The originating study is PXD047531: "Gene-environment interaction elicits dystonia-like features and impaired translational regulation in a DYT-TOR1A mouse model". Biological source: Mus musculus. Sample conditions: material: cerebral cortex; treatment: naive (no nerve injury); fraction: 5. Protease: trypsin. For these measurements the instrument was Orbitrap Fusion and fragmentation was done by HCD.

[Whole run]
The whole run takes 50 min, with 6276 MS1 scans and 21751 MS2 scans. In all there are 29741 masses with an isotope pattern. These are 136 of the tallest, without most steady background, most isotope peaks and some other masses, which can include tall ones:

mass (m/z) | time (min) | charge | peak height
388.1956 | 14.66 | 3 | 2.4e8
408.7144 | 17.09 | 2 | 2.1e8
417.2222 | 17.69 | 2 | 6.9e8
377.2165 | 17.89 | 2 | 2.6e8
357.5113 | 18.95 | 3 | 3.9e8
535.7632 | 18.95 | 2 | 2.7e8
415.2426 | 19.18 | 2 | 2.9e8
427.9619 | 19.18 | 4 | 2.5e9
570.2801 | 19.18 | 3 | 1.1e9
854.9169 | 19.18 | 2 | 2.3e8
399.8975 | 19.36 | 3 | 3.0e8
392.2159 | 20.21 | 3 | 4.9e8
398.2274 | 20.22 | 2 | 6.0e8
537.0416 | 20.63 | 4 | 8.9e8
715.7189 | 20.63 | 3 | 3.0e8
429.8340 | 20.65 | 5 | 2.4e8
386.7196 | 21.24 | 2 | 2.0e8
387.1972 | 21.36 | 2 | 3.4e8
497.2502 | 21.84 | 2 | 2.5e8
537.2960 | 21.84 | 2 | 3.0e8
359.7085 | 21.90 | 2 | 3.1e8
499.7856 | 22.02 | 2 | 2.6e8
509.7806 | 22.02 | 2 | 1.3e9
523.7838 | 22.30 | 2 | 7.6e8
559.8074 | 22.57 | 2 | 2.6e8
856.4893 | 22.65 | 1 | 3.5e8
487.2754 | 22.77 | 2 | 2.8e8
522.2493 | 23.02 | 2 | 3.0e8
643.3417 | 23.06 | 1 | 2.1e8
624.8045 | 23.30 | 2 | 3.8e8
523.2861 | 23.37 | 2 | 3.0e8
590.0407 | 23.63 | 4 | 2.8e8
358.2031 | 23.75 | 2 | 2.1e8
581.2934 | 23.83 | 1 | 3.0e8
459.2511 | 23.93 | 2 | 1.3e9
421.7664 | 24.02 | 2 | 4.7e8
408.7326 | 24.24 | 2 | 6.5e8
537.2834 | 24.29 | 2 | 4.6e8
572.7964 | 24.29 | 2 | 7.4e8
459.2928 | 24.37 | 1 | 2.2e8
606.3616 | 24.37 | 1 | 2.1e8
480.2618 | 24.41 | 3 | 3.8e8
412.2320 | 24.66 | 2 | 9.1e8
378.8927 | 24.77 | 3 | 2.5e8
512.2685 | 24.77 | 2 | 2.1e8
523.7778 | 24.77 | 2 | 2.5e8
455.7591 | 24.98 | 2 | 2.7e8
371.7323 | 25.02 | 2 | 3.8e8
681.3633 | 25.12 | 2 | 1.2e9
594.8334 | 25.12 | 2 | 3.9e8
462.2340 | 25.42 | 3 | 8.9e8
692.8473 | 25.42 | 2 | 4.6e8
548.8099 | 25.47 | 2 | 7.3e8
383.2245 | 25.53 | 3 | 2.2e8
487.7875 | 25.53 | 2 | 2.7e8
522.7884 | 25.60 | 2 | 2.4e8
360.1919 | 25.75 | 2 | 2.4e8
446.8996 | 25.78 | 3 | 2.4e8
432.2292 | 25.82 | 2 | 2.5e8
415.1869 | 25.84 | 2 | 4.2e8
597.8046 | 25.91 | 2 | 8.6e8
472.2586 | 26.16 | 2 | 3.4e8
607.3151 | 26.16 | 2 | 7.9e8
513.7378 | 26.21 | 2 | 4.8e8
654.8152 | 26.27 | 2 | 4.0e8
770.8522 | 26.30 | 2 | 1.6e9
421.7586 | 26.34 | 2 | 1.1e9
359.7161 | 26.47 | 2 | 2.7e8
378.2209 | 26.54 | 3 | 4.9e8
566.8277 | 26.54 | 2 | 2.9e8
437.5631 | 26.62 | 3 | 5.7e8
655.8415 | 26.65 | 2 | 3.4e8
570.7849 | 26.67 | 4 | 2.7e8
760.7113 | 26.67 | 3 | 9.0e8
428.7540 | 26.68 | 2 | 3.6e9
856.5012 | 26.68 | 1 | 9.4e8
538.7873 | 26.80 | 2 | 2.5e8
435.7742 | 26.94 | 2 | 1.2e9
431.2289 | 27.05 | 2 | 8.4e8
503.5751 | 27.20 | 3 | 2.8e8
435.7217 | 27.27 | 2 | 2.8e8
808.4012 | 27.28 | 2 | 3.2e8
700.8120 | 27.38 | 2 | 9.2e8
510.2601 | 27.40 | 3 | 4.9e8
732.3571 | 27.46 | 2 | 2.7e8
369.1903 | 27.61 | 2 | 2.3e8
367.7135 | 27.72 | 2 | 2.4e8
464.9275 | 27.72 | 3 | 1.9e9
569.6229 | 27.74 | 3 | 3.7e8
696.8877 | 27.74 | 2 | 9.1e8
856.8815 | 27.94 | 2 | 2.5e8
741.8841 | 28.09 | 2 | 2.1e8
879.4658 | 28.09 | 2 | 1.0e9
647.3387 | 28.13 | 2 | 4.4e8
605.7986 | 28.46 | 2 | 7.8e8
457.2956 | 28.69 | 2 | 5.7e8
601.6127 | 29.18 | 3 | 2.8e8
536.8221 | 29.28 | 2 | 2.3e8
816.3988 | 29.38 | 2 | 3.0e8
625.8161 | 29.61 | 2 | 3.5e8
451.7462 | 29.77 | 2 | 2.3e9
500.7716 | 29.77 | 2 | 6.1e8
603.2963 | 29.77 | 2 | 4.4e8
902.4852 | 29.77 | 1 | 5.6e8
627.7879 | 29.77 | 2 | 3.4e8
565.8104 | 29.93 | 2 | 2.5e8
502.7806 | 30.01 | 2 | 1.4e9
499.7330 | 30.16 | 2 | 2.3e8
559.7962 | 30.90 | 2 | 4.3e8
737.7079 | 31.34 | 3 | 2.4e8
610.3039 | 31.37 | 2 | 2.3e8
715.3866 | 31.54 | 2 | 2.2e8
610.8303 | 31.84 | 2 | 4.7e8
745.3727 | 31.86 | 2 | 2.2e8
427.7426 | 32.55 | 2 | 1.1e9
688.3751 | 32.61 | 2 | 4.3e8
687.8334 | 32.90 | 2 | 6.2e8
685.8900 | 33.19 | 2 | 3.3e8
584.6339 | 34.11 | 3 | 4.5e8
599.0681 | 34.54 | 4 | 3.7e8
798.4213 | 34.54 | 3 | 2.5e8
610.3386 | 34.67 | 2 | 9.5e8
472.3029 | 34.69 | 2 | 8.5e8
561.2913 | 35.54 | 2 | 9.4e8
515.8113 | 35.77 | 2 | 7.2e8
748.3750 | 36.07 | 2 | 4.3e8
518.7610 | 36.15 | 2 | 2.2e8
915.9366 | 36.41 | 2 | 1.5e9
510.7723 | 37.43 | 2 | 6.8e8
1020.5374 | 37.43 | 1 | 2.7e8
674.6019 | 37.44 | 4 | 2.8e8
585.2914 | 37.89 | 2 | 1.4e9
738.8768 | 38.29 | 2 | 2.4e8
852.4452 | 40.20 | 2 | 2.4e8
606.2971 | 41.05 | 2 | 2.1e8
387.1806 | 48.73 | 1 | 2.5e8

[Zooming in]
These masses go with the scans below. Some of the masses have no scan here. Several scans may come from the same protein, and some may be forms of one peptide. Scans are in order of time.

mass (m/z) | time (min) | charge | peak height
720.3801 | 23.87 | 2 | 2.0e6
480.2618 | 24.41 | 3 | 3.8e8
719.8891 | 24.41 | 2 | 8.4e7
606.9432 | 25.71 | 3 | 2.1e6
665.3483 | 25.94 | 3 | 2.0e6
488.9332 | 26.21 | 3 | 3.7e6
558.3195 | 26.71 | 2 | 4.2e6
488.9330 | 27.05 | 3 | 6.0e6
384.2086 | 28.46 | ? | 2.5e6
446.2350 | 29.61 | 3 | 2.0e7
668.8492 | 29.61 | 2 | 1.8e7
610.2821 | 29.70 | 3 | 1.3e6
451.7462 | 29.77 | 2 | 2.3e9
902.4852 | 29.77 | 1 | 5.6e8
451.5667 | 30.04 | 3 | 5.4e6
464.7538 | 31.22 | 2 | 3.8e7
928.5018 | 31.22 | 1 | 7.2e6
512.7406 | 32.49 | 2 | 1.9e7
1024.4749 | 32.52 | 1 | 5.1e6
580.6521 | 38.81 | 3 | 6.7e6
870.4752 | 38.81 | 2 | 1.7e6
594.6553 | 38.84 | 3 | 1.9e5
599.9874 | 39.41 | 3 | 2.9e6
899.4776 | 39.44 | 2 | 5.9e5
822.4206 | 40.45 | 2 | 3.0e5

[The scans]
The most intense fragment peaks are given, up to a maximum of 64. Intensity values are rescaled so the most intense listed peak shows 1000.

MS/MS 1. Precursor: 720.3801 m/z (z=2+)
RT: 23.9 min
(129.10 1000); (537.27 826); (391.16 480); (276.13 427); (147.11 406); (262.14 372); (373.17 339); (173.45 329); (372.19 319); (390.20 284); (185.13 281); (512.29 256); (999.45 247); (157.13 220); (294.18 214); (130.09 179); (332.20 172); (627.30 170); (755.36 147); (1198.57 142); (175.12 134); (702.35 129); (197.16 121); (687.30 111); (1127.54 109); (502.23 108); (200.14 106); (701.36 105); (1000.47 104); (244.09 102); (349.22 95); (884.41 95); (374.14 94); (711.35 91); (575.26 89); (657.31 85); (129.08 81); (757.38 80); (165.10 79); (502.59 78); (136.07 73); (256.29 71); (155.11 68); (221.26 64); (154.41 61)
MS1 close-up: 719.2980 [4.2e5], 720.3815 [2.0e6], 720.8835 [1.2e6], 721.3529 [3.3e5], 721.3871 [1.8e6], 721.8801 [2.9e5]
Explained peaks: 147.11 [y_1 +K] | 294.18 [y_2 +F] | 512.29 [y_4 +AF] | 627.30 [y_5 +N(+0.98)] | 755.36 [y_7 +GA] | 884.41 [y_8 +E] | 999.45 [y_9 +D] | 1127.54 [y_10 +K] | 1198.57 [y_11 +A] | 129.10 [y_1-18] | 130.09 [y_1-17] | 373.17 [internal-KDE]
Assignment: KIAKDEGAN(+0.98)AFFK
Confidence: 98%
Source protein: ADP/ATP translocase 1 (Slc25a4, P48962)

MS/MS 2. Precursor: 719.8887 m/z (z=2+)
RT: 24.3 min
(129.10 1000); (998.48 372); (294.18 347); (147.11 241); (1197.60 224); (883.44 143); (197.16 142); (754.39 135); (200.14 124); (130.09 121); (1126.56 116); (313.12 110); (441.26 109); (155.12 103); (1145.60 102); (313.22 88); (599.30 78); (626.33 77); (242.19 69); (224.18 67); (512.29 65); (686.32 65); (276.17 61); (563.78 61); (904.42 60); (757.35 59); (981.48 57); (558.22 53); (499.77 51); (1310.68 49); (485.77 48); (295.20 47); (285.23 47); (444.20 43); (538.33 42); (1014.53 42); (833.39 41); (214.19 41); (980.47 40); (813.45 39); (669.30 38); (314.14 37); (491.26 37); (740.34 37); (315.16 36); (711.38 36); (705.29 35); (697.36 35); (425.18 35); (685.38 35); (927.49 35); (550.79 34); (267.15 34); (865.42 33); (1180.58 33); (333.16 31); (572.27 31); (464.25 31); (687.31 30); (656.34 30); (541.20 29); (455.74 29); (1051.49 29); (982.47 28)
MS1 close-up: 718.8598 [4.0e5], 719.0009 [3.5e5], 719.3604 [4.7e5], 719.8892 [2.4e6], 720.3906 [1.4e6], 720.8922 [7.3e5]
Compared with scan 1, the neutral mass is about 0.98 Da lighter. Shared peaks include scan 1's y_1, y_2 and y_4. Moved by the same mass: that scan's y_5 to 626.33, y_7 to 754.39, y_8 to 883.44, y_10 to 1126.56, y_11 to 1197.60.
Explained peaks: 147.11 [y_1 +K] | 294.18 [y_2 +F] | 441.26 [y_3 +F] | 512.29 [y_4 +A] | 626.33 [y_5 +N] | 697.36 [y_6 +A] | 754.39 [y_7 +G] | 883.44 [y_8 +E] | 1126.56 [y_10 +KD] | 563.78 [y_10(2+)] | 1197.60 [y_11 +A] | 599.30 [y_11(2+)] | 1310.68 [y_12 +I] | 242.19 [b_2 +KI] | 313.22 [b_3 +A] | 685.38 [b_6 +KDE] | 813.45 [b_8 +GA] | 927.49 [b_9 +N] | 464.25 [b_9(2+)] | 499.77 [b_10(2+) +A] | 1145.60 [b_11 +F] | 129.10 [y_1-18] | 130.09 [y_1-17] | 276.17 [y_2-18] | 865.42 [y_8-18] | 1180.58 [y_11-17] | 224.18 [b_2-18] | 538.33 [b_5-18] | 455.74 [b_9-17(2+)] | 491.26 [b_10-17(2+)] | 214.19 [a_2] | 285.23 [a_3] | 711.38 [p-17(2+)] | 200.14 [internal-AK] | 315.16 [internal-AKD]
Assignment: KIAKDEGANAFFK
Confidence: 99%
Source protein: ADP/ATP translocase 1 (Slc25a4, P48962)

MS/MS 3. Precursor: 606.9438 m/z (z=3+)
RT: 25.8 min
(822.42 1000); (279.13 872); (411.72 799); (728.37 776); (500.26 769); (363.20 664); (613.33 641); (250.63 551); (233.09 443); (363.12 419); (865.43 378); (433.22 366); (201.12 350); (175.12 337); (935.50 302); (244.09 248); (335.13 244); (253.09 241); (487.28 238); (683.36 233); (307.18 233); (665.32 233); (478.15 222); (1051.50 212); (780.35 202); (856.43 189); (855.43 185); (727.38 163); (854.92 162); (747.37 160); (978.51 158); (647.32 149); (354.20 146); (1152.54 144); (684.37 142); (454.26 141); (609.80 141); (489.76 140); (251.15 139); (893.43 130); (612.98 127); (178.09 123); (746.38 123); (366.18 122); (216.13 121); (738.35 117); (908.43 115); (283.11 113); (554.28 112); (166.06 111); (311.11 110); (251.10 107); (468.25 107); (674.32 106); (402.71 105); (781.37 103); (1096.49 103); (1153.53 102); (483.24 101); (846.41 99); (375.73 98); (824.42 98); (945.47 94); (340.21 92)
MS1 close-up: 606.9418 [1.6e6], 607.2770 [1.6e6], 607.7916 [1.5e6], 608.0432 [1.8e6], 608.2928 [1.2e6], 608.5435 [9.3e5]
Explained peaks: 665.32 [y_4] | 780.35 [y_5 +D] | 893.43 [y_6 +L] | 1051.50 [y_8 +GT] | 1152.54 [y_9 +T] | 244.09 [b_3 +GAD] | 487.28 [y_3-18]
Assignment: GADIM(+15.99)YTGTLDC(+57.02)W(+15.99)RK
Confidence: 40%
Source protein: ADP/ATP translocase 1 (Slc25a4, P48962), if the peptide is right

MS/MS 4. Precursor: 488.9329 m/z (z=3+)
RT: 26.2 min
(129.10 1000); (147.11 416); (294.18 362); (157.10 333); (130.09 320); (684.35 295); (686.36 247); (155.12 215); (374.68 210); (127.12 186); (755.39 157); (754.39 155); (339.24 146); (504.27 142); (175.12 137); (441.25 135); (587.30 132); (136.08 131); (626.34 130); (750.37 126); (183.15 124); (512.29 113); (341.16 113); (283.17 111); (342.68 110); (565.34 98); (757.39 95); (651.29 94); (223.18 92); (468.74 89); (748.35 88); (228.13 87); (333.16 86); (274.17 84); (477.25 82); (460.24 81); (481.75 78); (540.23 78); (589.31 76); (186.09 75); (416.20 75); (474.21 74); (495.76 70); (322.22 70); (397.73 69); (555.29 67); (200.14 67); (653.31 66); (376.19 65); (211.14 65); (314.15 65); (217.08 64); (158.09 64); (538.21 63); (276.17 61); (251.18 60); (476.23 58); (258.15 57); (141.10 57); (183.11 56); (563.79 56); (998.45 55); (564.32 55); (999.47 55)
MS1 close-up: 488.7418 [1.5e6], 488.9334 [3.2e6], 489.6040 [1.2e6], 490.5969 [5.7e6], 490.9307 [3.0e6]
Compared with scan 2, this peptide measures about 26.01 Da heavier. Recurring here: that scan's y_1, y_2, y_3, y_4, y_5, y_7 and y_10(2+). Moved by the same mass, divided by the ion's charge: scan 2's b_3 to 339.24, b_9(2+) to 477.25.
Explained peaks: 147.11 [y_1 +K] | 294.18 [y_2 +F] | 441.25 [y_3 +F] | 512.29 [y_4 +A] | 626.34 [y_5 +N] | 754.39 [y_7 +GA] | 998.45 [y_9 +DE] | 563.79 [y_10(2+) +K] | 155.12 [b_1 +(+26.02)-K] | 339.24 [b_3 +IA] | 477.25 [b_9(2+)] | 129.10 [y_1-18] | 130.09 [y_1-17] | 276.17 [y_2-18] | 251.18 [b_2-17] | 322.22 [b_3-17] | 565.34 [b_5-17] | 283.17 [b_5-17(2+)] | 468.74 [b_9-17(2+)] | 504.27 [b_10-17(2+)] | 127.12 [a_1] | 314.15 [internal-GANA] | 333.16 [internal-NAF]
Assignment: (+26.02)-KIAKDEGANAFFK
Confidence: 90%
Source protein: ADP/ATP translocase 1 (Slc25a4, P48962)

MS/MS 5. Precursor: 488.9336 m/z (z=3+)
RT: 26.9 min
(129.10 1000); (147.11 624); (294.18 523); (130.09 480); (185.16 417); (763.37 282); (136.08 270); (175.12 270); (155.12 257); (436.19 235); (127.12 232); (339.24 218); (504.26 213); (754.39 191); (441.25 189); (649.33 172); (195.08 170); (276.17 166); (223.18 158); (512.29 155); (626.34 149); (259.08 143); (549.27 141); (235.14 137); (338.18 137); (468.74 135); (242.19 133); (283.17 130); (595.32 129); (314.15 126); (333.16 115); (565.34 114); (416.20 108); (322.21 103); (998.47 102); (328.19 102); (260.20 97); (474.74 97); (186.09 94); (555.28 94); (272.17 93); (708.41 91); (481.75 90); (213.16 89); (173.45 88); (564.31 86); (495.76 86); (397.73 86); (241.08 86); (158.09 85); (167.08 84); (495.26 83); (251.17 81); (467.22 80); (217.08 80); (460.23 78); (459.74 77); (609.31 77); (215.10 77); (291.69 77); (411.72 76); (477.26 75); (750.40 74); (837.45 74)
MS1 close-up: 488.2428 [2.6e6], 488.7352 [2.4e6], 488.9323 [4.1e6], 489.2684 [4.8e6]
Same precursor as scan 4. The peaks in common include scan 4's b_9(2+), y_1, y_2, y_3, y_4, y_5, y_7 and y_9.
Explained peaks: 147.11 [y_1 +K] | 294.18 [y_2 +F] | 441.25 [y_3 +F] | 512.29 [y_4 +A] | 626.34 [y_5 +N] | 754.39 [y_7 +GA] | 998.47 [y_9 +DE] | 155.12 [b_1 +(+26.02)-K] | 339.24 [b_3 +IA] | 291.69 [b_5(2+) +KD] | 477.26 [b_9(2+)] | 129.10 [y_1-18] | 130.09 [y_1-17] | 495.26 [y_4-17] | 609.31 [y_5-17] | 251.17 [b_2-17] | 322.21 [b_3-17] | 565.34 [b_5-17] | 283.17 [b_5-17(2+)] | 411.72 [b_8-17(2+)] | 468.74 [b_9-17(2+)] | 504.26 [b_10-17(2+)] | 127.12 [a_1] | 158.09 [internal-AN-28] | 186.09 [internal-AN]
Assignment: (+26.02)-KIAKDEGANAFFK
Confidence: 90%
Source protein: ADP/ATP translocase 1 (Slc25a4, P48962)

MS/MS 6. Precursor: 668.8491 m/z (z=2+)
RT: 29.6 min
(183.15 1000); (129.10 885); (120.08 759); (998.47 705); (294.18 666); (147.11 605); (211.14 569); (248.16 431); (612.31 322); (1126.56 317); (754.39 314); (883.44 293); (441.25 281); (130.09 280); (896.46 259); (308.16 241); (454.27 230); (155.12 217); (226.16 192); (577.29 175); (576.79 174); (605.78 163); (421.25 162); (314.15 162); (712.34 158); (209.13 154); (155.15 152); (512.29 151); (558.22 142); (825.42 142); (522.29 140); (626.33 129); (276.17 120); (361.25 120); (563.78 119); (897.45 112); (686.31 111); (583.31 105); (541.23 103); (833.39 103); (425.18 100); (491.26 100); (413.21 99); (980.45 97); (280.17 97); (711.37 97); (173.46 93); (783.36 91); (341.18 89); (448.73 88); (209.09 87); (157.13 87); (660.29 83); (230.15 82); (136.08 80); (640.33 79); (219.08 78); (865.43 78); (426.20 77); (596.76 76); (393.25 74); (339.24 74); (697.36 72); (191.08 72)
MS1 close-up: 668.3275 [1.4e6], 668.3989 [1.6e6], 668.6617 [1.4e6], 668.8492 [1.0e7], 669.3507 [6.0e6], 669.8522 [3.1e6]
Compared with scan 4, the neutral mass is about 128.09 Da lighter. The peaks in common include scan 4's y_1, y_2, y_3, y_4, y_5, y_7, y_9 and y_10(2+). Shifted by that mass, divided by the ion's charge: scan 4's b_3 to 211.14 (b_2 here), b_9(2+) to 413.21 (b_8(2+) here).
Explained peaks: 147.11 [y_1 +K] | 294.18 [y_2 +F] | 441.25 [y_3 +F] | 512.29 [y_4 +A] | 626.33 [y_5 +N] | 697.36 [y_6 +A] | 754.39 [y_7 +G] | 883.44 [y_8 +E] | 998.47 [y_9 +D] | 1126.56 [y_10 +K] | 563.78 [y_10(2+)] | 211.14 [b_2 +(+26.02)-IA] | 339.24 [b_3 +K] | 454.27 [b_4 +D] | 583.31 [b_5 +E] | 640.33 [b_6 +G] | 711.37 [b_7 +A] | 825.42 [b_8 +N] | 413.21 [b_8(2+)] | 896.46 [b_9 +A] | 448.73 [b_9(2+)] | 129.10 [y_1-18] | 130.09 [y_1-17] | 276.17 [y_2-18] | 865.43 [y_8-18] | 980.45 [y_9-18] | 183.15 [a_2] | 120.08 [immonium F]
Assignment: (+26.02)-IAKDEGANAFFK
Confidence: 65%
Source protein: ADP/ATP translocase 1 (Slc25a4, P48962), if the peptide is right

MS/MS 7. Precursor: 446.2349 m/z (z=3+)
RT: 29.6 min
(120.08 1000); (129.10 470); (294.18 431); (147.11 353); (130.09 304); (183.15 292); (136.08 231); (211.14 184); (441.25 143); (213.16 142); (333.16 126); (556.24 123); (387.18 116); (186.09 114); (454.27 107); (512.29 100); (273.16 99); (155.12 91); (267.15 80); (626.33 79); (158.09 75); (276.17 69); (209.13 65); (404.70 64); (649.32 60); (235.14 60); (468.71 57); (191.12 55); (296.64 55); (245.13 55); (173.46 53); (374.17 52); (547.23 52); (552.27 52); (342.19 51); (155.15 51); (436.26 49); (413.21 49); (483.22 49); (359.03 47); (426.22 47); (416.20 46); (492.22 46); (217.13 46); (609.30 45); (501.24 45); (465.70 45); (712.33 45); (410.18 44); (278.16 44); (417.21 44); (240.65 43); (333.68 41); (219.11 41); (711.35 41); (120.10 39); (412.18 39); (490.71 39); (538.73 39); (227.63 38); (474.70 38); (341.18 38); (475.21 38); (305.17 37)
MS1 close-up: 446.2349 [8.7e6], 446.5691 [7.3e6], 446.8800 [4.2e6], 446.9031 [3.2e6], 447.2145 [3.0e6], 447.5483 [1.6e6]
Relative to scan 4, this peptide measures about 128.09 Da lighter. Recurring here: scan 4's y_1, y_2, y_3, y_4 and y_5. Moved by the same mass, divided by the ion's charge: that scan's b_3 to 211.14 (b_2 here), b_9(2+) to 413.21 (b_8(2+) here).
Explained peaks: 147.11 [y_1 +K] | 294.18 [y_2 +F] | 441.25 [y_3 +F] | 512.29 [y_4 +A] | 626.33 [y_5 +N] | 211.14 [b_2 +(+26.02)-IA] | 454.27 [b_4 +KD] | 227.63 [b_4(2+)] | 413.21 [b_8(2+)] | 129.10 [y_1-18] | 130.09 [y_1-17] | 609.30 [y_5-17] | 436.26 [b_4-18] | 404.70 [b_8-17(2+)] | 183.15 [a_2] | 158.09 [internal-AN-28] | 186.09 [internal-AN] | 191.12 [internal-AF-28] | 219.11 [internal-AF] | 120.08 [immonium F]
Assignment: (+26.02)-IAKDEGANAFFK
Confidence: 85%
Source protein: ADP/ATP translocase 1 (Slc25a4, P48962)

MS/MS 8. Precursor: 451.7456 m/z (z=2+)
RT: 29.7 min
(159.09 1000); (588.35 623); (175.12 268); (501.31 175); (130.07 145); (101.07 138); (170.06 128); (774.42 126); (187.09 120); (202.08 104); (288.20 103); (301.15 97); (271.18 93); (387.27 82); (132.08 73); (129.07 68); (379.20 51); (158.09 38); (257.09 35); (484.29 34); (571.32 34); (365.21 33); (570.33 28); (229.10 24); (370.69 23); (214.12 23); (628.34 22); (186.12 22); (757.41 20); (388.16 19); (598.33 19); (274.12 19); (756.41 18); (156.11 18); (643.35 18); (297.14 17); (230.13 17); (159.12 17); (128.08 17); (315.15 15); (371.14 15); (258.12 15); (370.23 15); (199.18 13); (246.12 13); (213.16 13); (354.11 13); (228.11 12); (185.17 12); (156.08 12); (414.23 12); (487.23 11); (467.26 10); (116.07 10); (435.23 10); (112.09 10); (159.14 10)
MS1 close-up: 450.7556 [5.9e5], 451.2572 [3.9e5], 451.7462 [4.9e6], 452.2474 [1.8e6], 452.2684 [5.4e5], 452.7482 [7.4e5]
Explained peaks: 175.12 [y_1 +R] | 288.20 [y_2 +L] | 387.27 [y_3 +V] | 501.31 [y_4 +N] | 588.35 [y_5 +S] | 774.42 [y_6 +W] | 129.07 [b_2 +GA] | 315.15 [b_3 +W] | 158.09 [y_1-17] | 271.18 [y_2-17] | 484.29 [y_4-17] | 570.33 [y_5-18] | 571.32 [y_5-17] | 756.41 [y_6-18] | 757.41 [y_6-17] | 379.20 [y_6-17(2+)] | 414.23 [y_7-18(2+)] | 297.14 [b_3-18] | 101.07 [a_2] | 185.17 [internal-VL-28] | 186.12 [internal-NV-28] | 202.08 [internal-SN] | 213.16 [internal-VL] | 214.12 [internal-NV] | 246.12 [internal-WS-28] | 274.12 [internal-WS] | 301.15 [internal-SNV] | 388.16 [internal-WSN] | 487.23 [internal-WSNV] | 112.09 [immonium R-17] | 159.09 [immonium W]
Assignment: GAWSNVLR
Confidence: 99%
Source protein: ADP/ATP translocase 1 (Slc25a4, P48962) (or a close relative)

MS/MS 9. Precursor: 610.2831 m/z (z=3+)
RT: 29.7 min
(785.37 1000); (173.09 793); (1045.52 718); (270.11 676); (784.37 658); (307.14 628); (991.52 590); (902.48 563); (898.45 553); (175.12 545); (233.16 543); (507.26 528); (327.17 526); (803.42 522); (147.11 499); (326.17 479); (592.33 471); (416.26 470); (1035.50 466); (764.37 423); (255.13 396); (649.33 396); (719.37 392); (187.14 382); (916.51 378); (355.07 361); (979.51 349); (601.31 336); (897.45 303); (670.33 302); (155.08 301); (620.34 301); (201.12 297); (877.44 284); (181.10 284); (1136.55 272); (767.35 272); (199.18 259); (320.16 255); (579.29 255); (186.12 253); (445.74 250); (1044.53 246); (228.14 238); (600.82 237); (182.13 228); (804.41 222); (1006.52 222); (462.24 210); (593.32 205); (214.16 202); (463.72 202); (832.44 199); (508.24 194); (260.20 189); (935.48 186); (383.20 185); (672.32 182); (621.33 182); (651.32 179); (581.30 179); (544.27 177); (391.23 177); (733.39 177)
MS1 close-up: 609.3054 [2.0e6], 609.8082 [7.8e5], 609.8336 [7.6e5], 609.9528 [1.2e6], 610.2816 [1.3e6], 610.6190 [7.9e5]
Explained peaks: 147.11 [y_1 +K] | 649.33 [y_4 +C(+57.02)WR] | 764.37 [y_5 +D] | 877.44 [y_6 +L] | 1035.50 [y_8 +GT] | 1136.55 [y_9 +T] | 155.08 [b_2 +(+26.02)-GA] | 270.11 [b_3 +D] | 383.20 [b_4 +I]
Assignment: (+26.02)-GADIM(+15.99)YTGTLDC(+57.02)WRK
Confidence: 90%
Source protein: ADP/ATP translocase 1 (Slc25a4, P48962)

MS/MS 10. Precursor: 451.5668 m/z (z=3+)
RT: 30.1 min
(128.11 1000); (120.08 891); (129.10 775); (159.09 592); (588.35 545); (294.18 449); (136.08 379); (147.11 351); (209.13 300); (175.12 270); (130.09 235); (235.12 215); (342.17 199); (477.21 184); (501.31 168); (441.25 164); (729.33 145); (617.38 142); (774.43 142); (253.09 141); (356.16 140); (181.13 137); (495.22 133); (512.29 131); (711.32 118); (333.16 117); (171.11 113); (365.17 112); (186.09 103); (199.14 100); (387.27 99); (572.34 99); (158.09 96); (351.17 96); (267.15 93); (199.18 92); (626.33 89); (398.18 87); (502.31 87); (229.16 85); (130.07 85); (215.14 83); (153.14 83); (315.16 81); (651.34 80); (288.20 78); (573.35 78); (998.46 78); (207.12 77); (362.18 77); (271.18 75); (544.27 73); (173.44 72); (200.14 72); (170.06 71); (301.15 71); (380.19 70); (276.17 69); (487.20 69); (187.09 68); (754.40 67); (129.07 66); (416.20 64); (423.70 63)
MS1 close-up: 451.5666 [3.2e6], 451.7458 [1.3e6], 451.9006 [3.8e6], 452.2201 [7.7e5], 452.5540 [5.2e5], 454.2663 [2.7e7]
Compared with scan 7, the neutral mass is about 16.00 Da heavier. Shared peaks include that scan's y_1, y_2, y_3, y_4 and y_5.
Explained peaks: 147.11 [y_1 +K] | 294.18 [y_2 +F] | 441.25 [y_3 +F] | 512.29 [y_4 +A] | 626.33 [y_5 +N] | 754.40 [y_7 +GA] | 998.46 [y_9 +DE] | 129.10 [y_1-18] | 130.09 [y_1-17] | 276.17 [y_2-18] | 209.13 [b_2-18] | 128.11 [a_1] | 199.14 [a_2] | 333.16 [internal-NAF] | 120.08 [immonium F]
Assignment: (+42.01)-IAKDEGANAFFK
Confidence: 50%
Next best: IAK(+42.01)DEGANAFFK (confidence 50%)
Too few site-determining ions to place the modification firmly.
Source protein: ADP/ATP translocase 1 (Slc25a4, P48962)

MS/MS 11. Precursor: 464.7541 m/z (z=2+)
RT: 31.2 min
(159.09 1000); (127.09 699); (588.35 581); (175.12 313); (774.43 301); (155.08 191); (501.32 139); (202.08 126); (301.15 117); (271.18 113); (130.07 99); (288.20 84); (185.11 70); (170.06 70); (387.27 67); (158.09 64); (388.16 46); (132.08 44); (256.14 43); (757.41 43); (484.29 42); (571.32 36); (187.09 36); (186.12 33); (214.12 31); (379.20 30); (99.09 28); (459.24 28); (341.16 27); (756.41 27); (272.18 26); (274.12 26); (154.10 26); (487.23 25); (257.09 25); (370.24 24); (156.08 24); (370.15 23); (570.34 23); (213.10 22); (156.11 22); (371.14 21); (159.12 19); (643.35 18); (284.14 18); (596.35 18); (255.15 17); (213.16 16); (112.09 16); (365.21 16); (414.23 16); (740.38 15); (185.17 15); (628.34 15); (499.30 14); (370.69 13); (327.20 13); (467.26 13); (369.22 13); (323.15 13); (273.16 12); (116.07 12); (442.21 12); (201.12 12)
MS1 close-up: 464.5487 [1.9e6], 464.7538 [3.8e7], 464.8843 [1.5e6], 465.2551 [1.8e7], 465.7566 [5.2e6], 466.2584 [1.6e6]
Relative to scan 8, this peptide measures about 26.02 Da heavier. The peaks in common include scan 8's y_1, y_2, y_3, y_4, y_5 and y_6. Shifted by that mass: scan 8's b_2 to 155.08, b_3 to 341.16.
Explained peaks: 175.12 [y_1 +R] | 288.20 [y_2 +L] | 387.27 [y_3 +V] | 501.32 [y_4 +N] | 588.35 [y_5 +S] | 774.43 [y_6 +W] | 155.08 [b_2 +(+26.02)-GA] | 341.16 [b_3 +W] | 158.09 [y_1-17] | 271.18 [y_2-17] | 370.24 [y_3-17] | 484.29 [y_4-17] | 570.34 [y_5-18] | 571.32 [y_5-17] | 756.41 [y_6-18] | 757.41 [y_6-17] | 379.20 [y_6-17(2+)] | 414.23 [y_7-18(2+)] | 323.15 [b_3-18] | 127.09 [a_2] | 185.17 [internal-VL-28] | 186.12 [internal-NV-28] | 202.08 [internal-SN] | 213.16 [internal-VL] | 214.12 [internal-NV] | 274.12 [internal-WS] | 301.15 [internal-SNV] | 327.20 [internal-NVL] | 370.15 [internal-WSN-18] | 388.16 [internal-WSN] | 487.23 [internal-WSNV] | 112.09 [immonium R-17] | 159.09 [immonium W]
Assignment: (+26.02)-GAWSNVLR
Confidence: 85%
Source protein: ADP/ATP translocase 1 (Slc25a4, P48962) (or a close relative)

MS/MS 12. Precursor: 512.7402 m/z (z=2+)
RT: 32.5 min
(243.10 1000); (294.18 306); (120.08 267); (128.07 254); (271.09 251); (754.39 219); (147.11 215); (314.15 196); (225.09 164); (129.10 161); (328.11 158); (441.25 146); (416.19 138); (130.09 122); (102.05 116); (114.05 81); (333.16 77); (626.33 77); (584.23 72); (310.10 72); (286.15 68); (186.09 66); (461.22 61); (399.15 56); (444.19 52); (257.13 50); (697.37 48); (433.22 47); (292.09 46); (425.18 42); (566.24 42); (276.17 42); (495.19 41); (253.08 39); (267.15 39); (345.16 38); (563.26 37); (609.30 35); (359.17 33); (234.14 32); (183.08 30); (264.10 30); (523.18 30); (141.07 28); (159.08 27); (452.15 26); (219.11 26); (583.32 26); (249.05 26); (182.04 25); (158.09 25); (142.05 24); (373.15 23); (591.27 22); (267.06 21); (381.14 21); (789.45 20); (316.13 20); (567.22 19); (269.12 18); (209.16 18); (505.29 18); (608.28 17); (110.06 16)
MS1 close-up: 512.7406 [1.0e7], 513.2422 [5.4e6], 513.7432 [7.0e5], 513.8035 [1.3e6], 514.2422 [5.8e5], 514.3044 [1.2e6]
Compared with scan 7, the neutral mass is about 312.22 Da lighter. Shared peaks include scan 7's y_1, y_2, y_3 and y_5. Shifted by that mass: scan 7's b_4 to 142.05 (b_1 here).
Explained peaks: 147.11 [y_1 +K] | 294.18 [y_2 +F] | 441.25 [y_3 +F] | 626.33 [y_5 +NA] | 697.37 [y_6 +A] | 754.39 [y_7 +G] | 142.05 [b_1 +(+26.02)-D] | 271.09 [b_2 +E] | 328.11 [b_3 +G] | 399.15 [b_4 +A] | 584.23 [b_6 +NA] | 129.10 [y_1-18] | 130.09 [y_1-17] | 276.17 [y_2-18] | 609.30 [y_5-17] | 433.22 [y_8-18(2+)] | 253.08 [b_2-18] | 310.10 [b_3-18] | 381.14 [b_4-18] | 495.19 [b_5-18] | 114.05 [a_1] | 243.10 [a_2] | 158.09 [internal-AN-28] | 186.09 [internal-AN] | 219.11 [internal-AF] | 257.13 [internal-ANA] | 314.15 [internal-GANA] | 333.16 [internal-NAF] | 102.05 [immonium E] | 120.08 [immonium F]
Assignment: (+26.02)-DEGANAFFK
Confidence: 85%
Source protein: ADP/ATP translocase 1 (Slc25a4, P48962)

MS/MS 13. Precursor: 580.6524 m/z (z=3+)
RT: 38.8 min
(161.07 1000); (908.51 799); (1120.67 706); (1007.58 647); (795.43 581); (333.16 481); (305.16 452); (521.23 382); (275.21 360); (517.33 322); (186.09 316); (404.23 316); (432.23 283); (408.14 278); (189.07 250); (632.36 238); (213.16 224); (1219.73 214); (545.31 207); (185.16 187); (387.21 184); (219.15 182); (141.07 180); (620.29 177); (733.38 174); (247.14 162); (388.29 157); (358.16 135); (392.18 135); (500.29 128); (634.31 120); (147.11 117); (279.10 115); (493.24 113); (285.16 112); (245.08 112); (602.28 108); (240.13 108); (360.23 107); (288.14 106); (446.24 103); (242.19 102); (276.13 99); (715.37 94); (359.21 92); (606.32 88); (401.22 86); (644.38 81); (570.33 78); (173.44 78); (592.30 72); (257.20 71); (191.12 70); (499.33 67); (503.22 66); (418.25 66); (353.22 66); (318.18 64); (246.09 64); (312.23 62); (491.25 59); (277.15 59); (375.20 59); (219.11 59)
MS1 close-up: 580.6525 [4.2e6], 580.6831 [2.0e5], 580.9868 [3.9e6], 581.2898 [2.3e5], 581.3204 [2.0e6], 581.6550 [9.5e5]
Explained peaks: 147.11 [y_1 +K] | 275.21 [y_2 +K] | 388.29 [y_3 +I] | 632.36 [y_5 +DE] | 795.43 [y_6 +Y] | 908.51 [y_7 +L] | 1007.58 [y_8 +V] | 1120.67 [y_9 +L] | 1219.73 [y_10 +V] | 189.07 [b_2 +GM] | 246.09 [b_3 +G] | 620.29 [b_7] | 733.38 [b_8 +L] | 257.20 [y_2-18] | 499.33 [y_4-18] | 446.24 [y_7-17(2+)] | 602.28 [b_7-18] | 715.37 [b_8-18] | 161.07 [a_2] | 185.16 [internal-VL-28] | 186.09 [internal-GGA] | 191.12 [internal-AF-28] | 213.16 [internal-VL] | 219.11 [internal-AF] | 219.15 [internal-FV-28] | 242.19 [internal-IK] | 245.08 [internal-DE] | 247.14 [internal-FV] | 276.13 [internal-GAF] | 279.10 [internal-YD] | 312.23 [internal-VLV] | 318.18 [internal-AFV] | 333.16 [internal-GGAF] | 358.16 [internal-DEI] | 360.23 [internal-FVL] | 375.20 [internal-GAFV] | 392.18 [internal-LYD] | 408.14 [internal-YDE] | 521.23 [internal-LYDE]
Assignment: GMGGAFVLVLYDEIKK
Confidence: 99%
Source protein: ADP/ATP translocase 1 (Slc25a4, P48962) (or a close relative)

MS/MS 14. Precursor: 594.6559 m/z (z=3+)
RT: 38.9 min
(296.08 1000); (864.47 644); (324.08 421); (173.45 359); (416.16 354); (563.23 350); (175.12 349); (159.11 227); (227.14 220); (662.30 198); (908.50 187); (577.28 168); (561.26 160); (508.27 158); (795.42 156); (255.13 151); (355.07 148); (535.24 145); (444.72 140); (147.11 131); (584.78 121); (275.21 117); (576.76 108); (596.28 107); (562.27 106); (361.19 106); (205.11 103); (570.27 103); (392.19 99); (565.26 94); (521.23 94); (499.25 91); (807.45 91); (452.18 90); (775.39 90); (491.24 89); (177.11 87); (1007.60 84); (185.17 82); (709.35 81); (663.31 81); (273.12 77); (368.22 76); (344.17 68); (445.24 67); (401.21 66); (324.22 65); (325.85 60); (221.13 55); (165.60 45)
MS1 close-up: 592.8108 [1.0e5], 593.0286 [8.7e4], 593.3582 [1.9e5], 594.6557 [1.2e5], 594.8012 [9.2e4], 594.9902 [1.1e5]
Against scan 13, the neutral mass is about 42.01 Da heavier. Shared peaks include that scan's y_1, y_2, y_6 and y_7. Shifted by that mass: scan 13's b_7 to 662.30, b_8 to 775.39.
Explained peaks: 147.11 [y_1 +K] | 275.21 [y_2 +K] | 795.42 [y_6] | 908.50 [y_7 +L] | 416.16 [b_5] | 563.23 [b_6 +F] | 662.30 [b_7 +V] | 775.39 [b_8 +L]
Assignment: (+26.02)-GM(+15.99)GGAFVLVLYDEIKK
Confidence: 90%
Source protein: ADP/ATP translocase 1 (Slc25a4, P48962) (or a close relative)

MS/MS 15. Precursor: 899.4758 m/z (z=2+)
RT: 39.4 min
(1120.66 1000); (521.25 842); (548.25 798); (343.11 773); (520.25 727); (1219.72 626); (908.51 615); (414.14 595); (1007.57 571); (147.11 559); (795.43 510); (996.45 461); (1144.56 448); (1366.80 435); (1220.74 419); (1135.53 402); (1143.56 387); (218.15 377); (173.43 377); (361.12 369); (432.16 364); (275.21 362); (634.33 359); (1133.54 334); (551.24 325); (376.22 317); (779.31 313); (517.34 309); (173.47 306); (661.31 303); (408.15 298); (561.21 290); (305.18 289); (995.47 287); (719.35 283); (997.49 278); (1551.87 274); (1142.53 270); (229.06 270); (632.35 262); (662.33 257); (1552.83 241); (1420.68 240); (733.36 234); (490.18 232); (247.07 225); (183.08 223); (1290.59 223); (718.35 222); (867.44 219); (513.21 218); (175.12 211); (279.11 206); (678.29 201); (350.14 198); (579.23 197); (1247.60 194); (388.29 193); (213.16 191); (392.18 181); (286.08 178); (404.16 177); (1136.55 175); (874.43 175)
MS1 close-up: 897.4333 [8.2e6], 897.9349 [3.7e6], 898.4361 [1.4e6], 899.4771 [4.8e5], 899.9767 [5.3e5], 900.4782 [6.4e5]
Against scan 14, the neutral mass is about 15.99 Da heavier. Shared peaks include scan 14's y_1, y_2, y_6 and y_7. Shifted by that mass: that scan's b_5 to 432.16, b_6 to 579.23, b_7 to 678.29.
Explained peaks: 147.11 [y_1 +K] | 275.21 [y_2 +K] | 388.29 [y_3 +I] | 517.34 [y_4 +E] | 795.43 [y_6 +YD] | 908.51 [y_7 +L] | 1007.57 [y_8 +V] | 1120.66 [y_9 +L] | 1219.72 [y_10 +V] | 1366.80 [y_11 +F] | 1551.87 [y_14 +GGA] | 247.07 [b_2 +(+42.01)-GM(+15.99)] | 361.12 [b_4 +GG] | 432.16 [b_5 +A] | 579.23 [b_6 +F] | 678.29 [b_7 +V] | 183.08 [b_2-64] | 229.06 [b_2-18] | 286.08 [b_3-18] | 343.11 [b_4-18] | 414.14 [b_5-18] | 561.21 [b_6-18] | 404.16 [a_5]
Assignment: (+42.01)-GM(+15.99)GGAFVLVLYDEIKK
Confidence: 85%
Source protein: ADP/ATP translocase 1 (Slc25a4, P48962) (or a close relative)

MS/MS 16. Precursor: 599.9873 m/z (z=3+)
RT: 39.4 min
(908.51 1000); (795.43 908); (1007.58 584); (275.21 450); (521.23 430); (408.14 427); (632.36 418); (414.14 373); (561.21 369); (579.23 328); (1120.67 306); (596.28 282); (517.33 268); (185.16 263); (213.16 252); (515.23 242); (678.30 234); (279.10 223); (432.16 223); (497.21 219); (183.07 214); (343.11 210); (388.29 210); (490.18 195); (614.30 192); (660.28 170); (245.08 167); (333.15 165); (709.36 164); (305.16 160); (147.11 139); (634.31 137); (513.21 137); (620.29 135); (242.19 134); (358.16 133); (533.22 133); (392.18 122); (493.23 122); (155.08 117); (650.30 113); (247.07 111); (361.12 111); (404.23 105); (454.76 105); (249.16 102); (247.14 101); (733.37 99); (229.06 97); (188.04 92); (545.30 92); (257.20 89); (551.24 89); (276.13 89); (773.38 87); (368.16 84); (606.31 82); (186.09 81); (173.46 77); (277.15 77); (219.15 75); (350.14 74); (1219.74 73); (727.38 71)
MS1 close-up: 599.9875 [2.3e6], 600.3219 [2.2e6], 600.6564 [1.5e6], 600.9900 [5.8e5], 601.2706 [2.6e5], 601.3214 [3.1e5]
The same neutral mass as scan 15, at another charge and at about the same time. Shared peaks include that scan's y_2, y_3, y_4, y_6, y_7, y_8, y_9 and y_10.
Explained peaks: 147.11 [y_1 +K] | 275.21 [y_2 +K] | 388.29 [y_3 +I] | 517.33 [y_4 +E] | 632.36 [y_5 +D] | 795.43 [y_6 +Y] | 908.51 [y_7 +L] | 454.76 [y_7(2+)] | 1007.58 [y_8 +V] | 1120.67 [y_9 +L] | 1219.74 [y_10 +V] | 247.07 [b_2 +(+42.01)-GM(+15.99)] | 361.12 [b_4 +GG] | 432.16 [b_5 +A] | 579.23 [b_6 +F] | 678.30 [b_7 +V] | 257.20 [y_2-18] | 229.06 [b_2-18] | 343.11 [b_4-18] | 368.16 [b_5-64] | 414.14 [b_5-18] | 561.21 [b_6-18] | 614.30 [b_7-64] | 660.28 [b_7-18] | 727.38 [b_8-64] | 650.30 [a_7] | 213.16 [internal-VL] | 219.15 [internal-FV-28] | 242.19 [internal-IK] | 245.08 [internal-DE] | 247.14 [internal-FV] | 276.13 [internal-GAF] | 279.10 [internal-YD] | 358.16 [internal-DEI] | 392.18 [internal-LYD] | 408.14 [internal-YDE] | 521.23 [internal-LYDE]
Assignment: (+42.01)-GM(+15.99)GGAFVLVLYDEIKK
Confidence: 80%
Source protein: ADP/ATP translocase 1 (Slc25a4, P48962) (or a close relative), if the peptide is right

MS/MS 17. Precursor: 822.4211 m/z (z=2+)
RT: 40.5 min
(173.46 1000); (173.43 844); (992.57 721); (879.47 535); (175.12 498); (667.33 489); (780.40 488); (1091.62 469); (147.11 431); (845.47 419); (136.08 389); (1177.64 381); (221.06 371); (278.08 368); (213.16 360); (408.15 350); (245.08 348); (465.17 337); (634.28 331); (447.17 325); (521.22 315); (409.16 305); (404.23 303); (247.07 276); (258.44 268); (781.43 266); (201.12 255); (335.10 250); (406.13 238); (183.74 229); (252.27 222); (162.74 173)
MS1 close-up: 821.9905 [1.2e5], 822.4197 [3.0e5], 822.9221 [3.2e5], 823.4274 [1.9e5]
Explained peaks: 147.11 [y_1 +K] | 667.33 [y_5] | 780.40 [y_6 +L] | 879.47 [y_7 +V] | 992.57 [y_8 +L] | 1091.62 [y_9 +V] | 221.06 [b_2 +GM(+31.99)] | 278.08 [b_3 +G] | 335.10 [b_4 +G] | 406.13 [b_5 +A] | 136.08 [immonium Y]
Assignment: GM(+31.99)GGAFVLVLYDEIK
Confidence: 90%
Source protein: ADP/ATP translocase 1 (Slc25a4, P48962) (or a close relative)

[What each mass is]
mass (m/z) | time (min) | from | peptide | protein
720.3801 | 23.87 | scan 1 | KIAKDEGAN(+0.98)AFFK | Slc25a4
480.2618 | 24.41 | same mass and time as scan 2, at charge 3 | KIAKDEGANAFFK | Slc25a4
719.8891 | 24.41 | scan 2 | KIAKDEGANAFFK | Slc25a4
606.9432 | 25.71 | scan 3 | GADIM(+15.99)YTGTLDC(+57.02)W(+15.99)RK (only a guess) | Slc25a4, if the peptide is right
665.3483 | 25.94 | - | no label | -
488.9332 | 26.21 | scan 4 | (+26.02)-KIAKDEGANAFFK | Slc25a4
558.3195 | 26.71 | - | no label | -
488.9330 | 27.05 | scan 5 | (+26.02)-KIAKDEGANAFFK | Slc25a4
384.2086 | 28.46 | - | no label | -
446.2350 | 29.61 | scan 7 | (+26.02)-IAKDEGANAFFK | Slc25a4
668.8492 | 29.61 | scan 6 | (+26.02)-IAKDEGANAFFK (uncertain) | Slc25a4, if the peptide is right
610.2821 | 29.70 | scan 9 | (+26.02)-GADIM(+15.99)YTGTLDC(+57.02)WRK | Slc25a4
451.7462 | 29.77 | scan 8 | GAWSNVLR | Slc25a4 (or a close relative)
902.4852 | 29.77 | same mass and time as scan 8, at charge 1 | GAWSNVLR | Slc25a4 (or a close relative)
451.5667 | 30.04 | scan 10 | (+42.01)-IAKDEGANAFFK (site uncertain) | Slc25a4
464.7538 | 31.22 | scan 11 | (+26.02)-GAWSNVLR | Slc25a4 (or a close relative)
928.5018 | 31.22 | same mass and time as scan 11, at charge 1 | (+26.02)-GAWSNVLR | Slc25a4 (or a close relative)
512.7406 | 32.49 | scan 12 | (+26.02)-DEGANAFFK | Slc25a4
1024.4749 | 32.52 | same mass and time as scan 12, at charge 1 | (+26.02)-DEGANAFFK | Slc25a4
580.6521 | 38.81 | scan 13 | GMGGAFVLVLYDEIKK | Slc25a4 (or a close relative)
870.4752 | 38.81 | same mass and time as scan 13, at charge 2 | GMGGAFVLVLYDEIKK | Slc25a4 (or a close relative)
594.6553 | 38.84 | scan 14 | (+26.02)-GM(+15.99)GGAFVLVLYDEIKK | Slc25a4 (or a close relative)
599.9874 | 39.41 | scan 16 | (+42.01)-GM(+15.99)GGAFVLVLYDEIKK (uncertain) | Slc25a4 (or a close relative), if the peptide is right
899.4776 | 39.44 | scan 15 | (+42.01)-GM(+15.99)GGAFVLVLYDEIKK | Slc25a4 (or a close relative)
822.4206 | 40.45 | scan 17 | GM(+31.99)GGAFVLVLYDEIK | Slc25a4 (or a close relative)

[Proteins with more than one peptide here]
- Scans 1, 2, 4, 5, 7, 8, 9, 10, 11, 12, 13, 14, 15 and 17: 7 peptides of ADP/ATP translocase 1 (Slc25a4, P48962). These scans cover residues 246-296 of its 298 residues. 3 of the peptides could also come from a close relative. Scans 3, 6 and 16 may belong here too.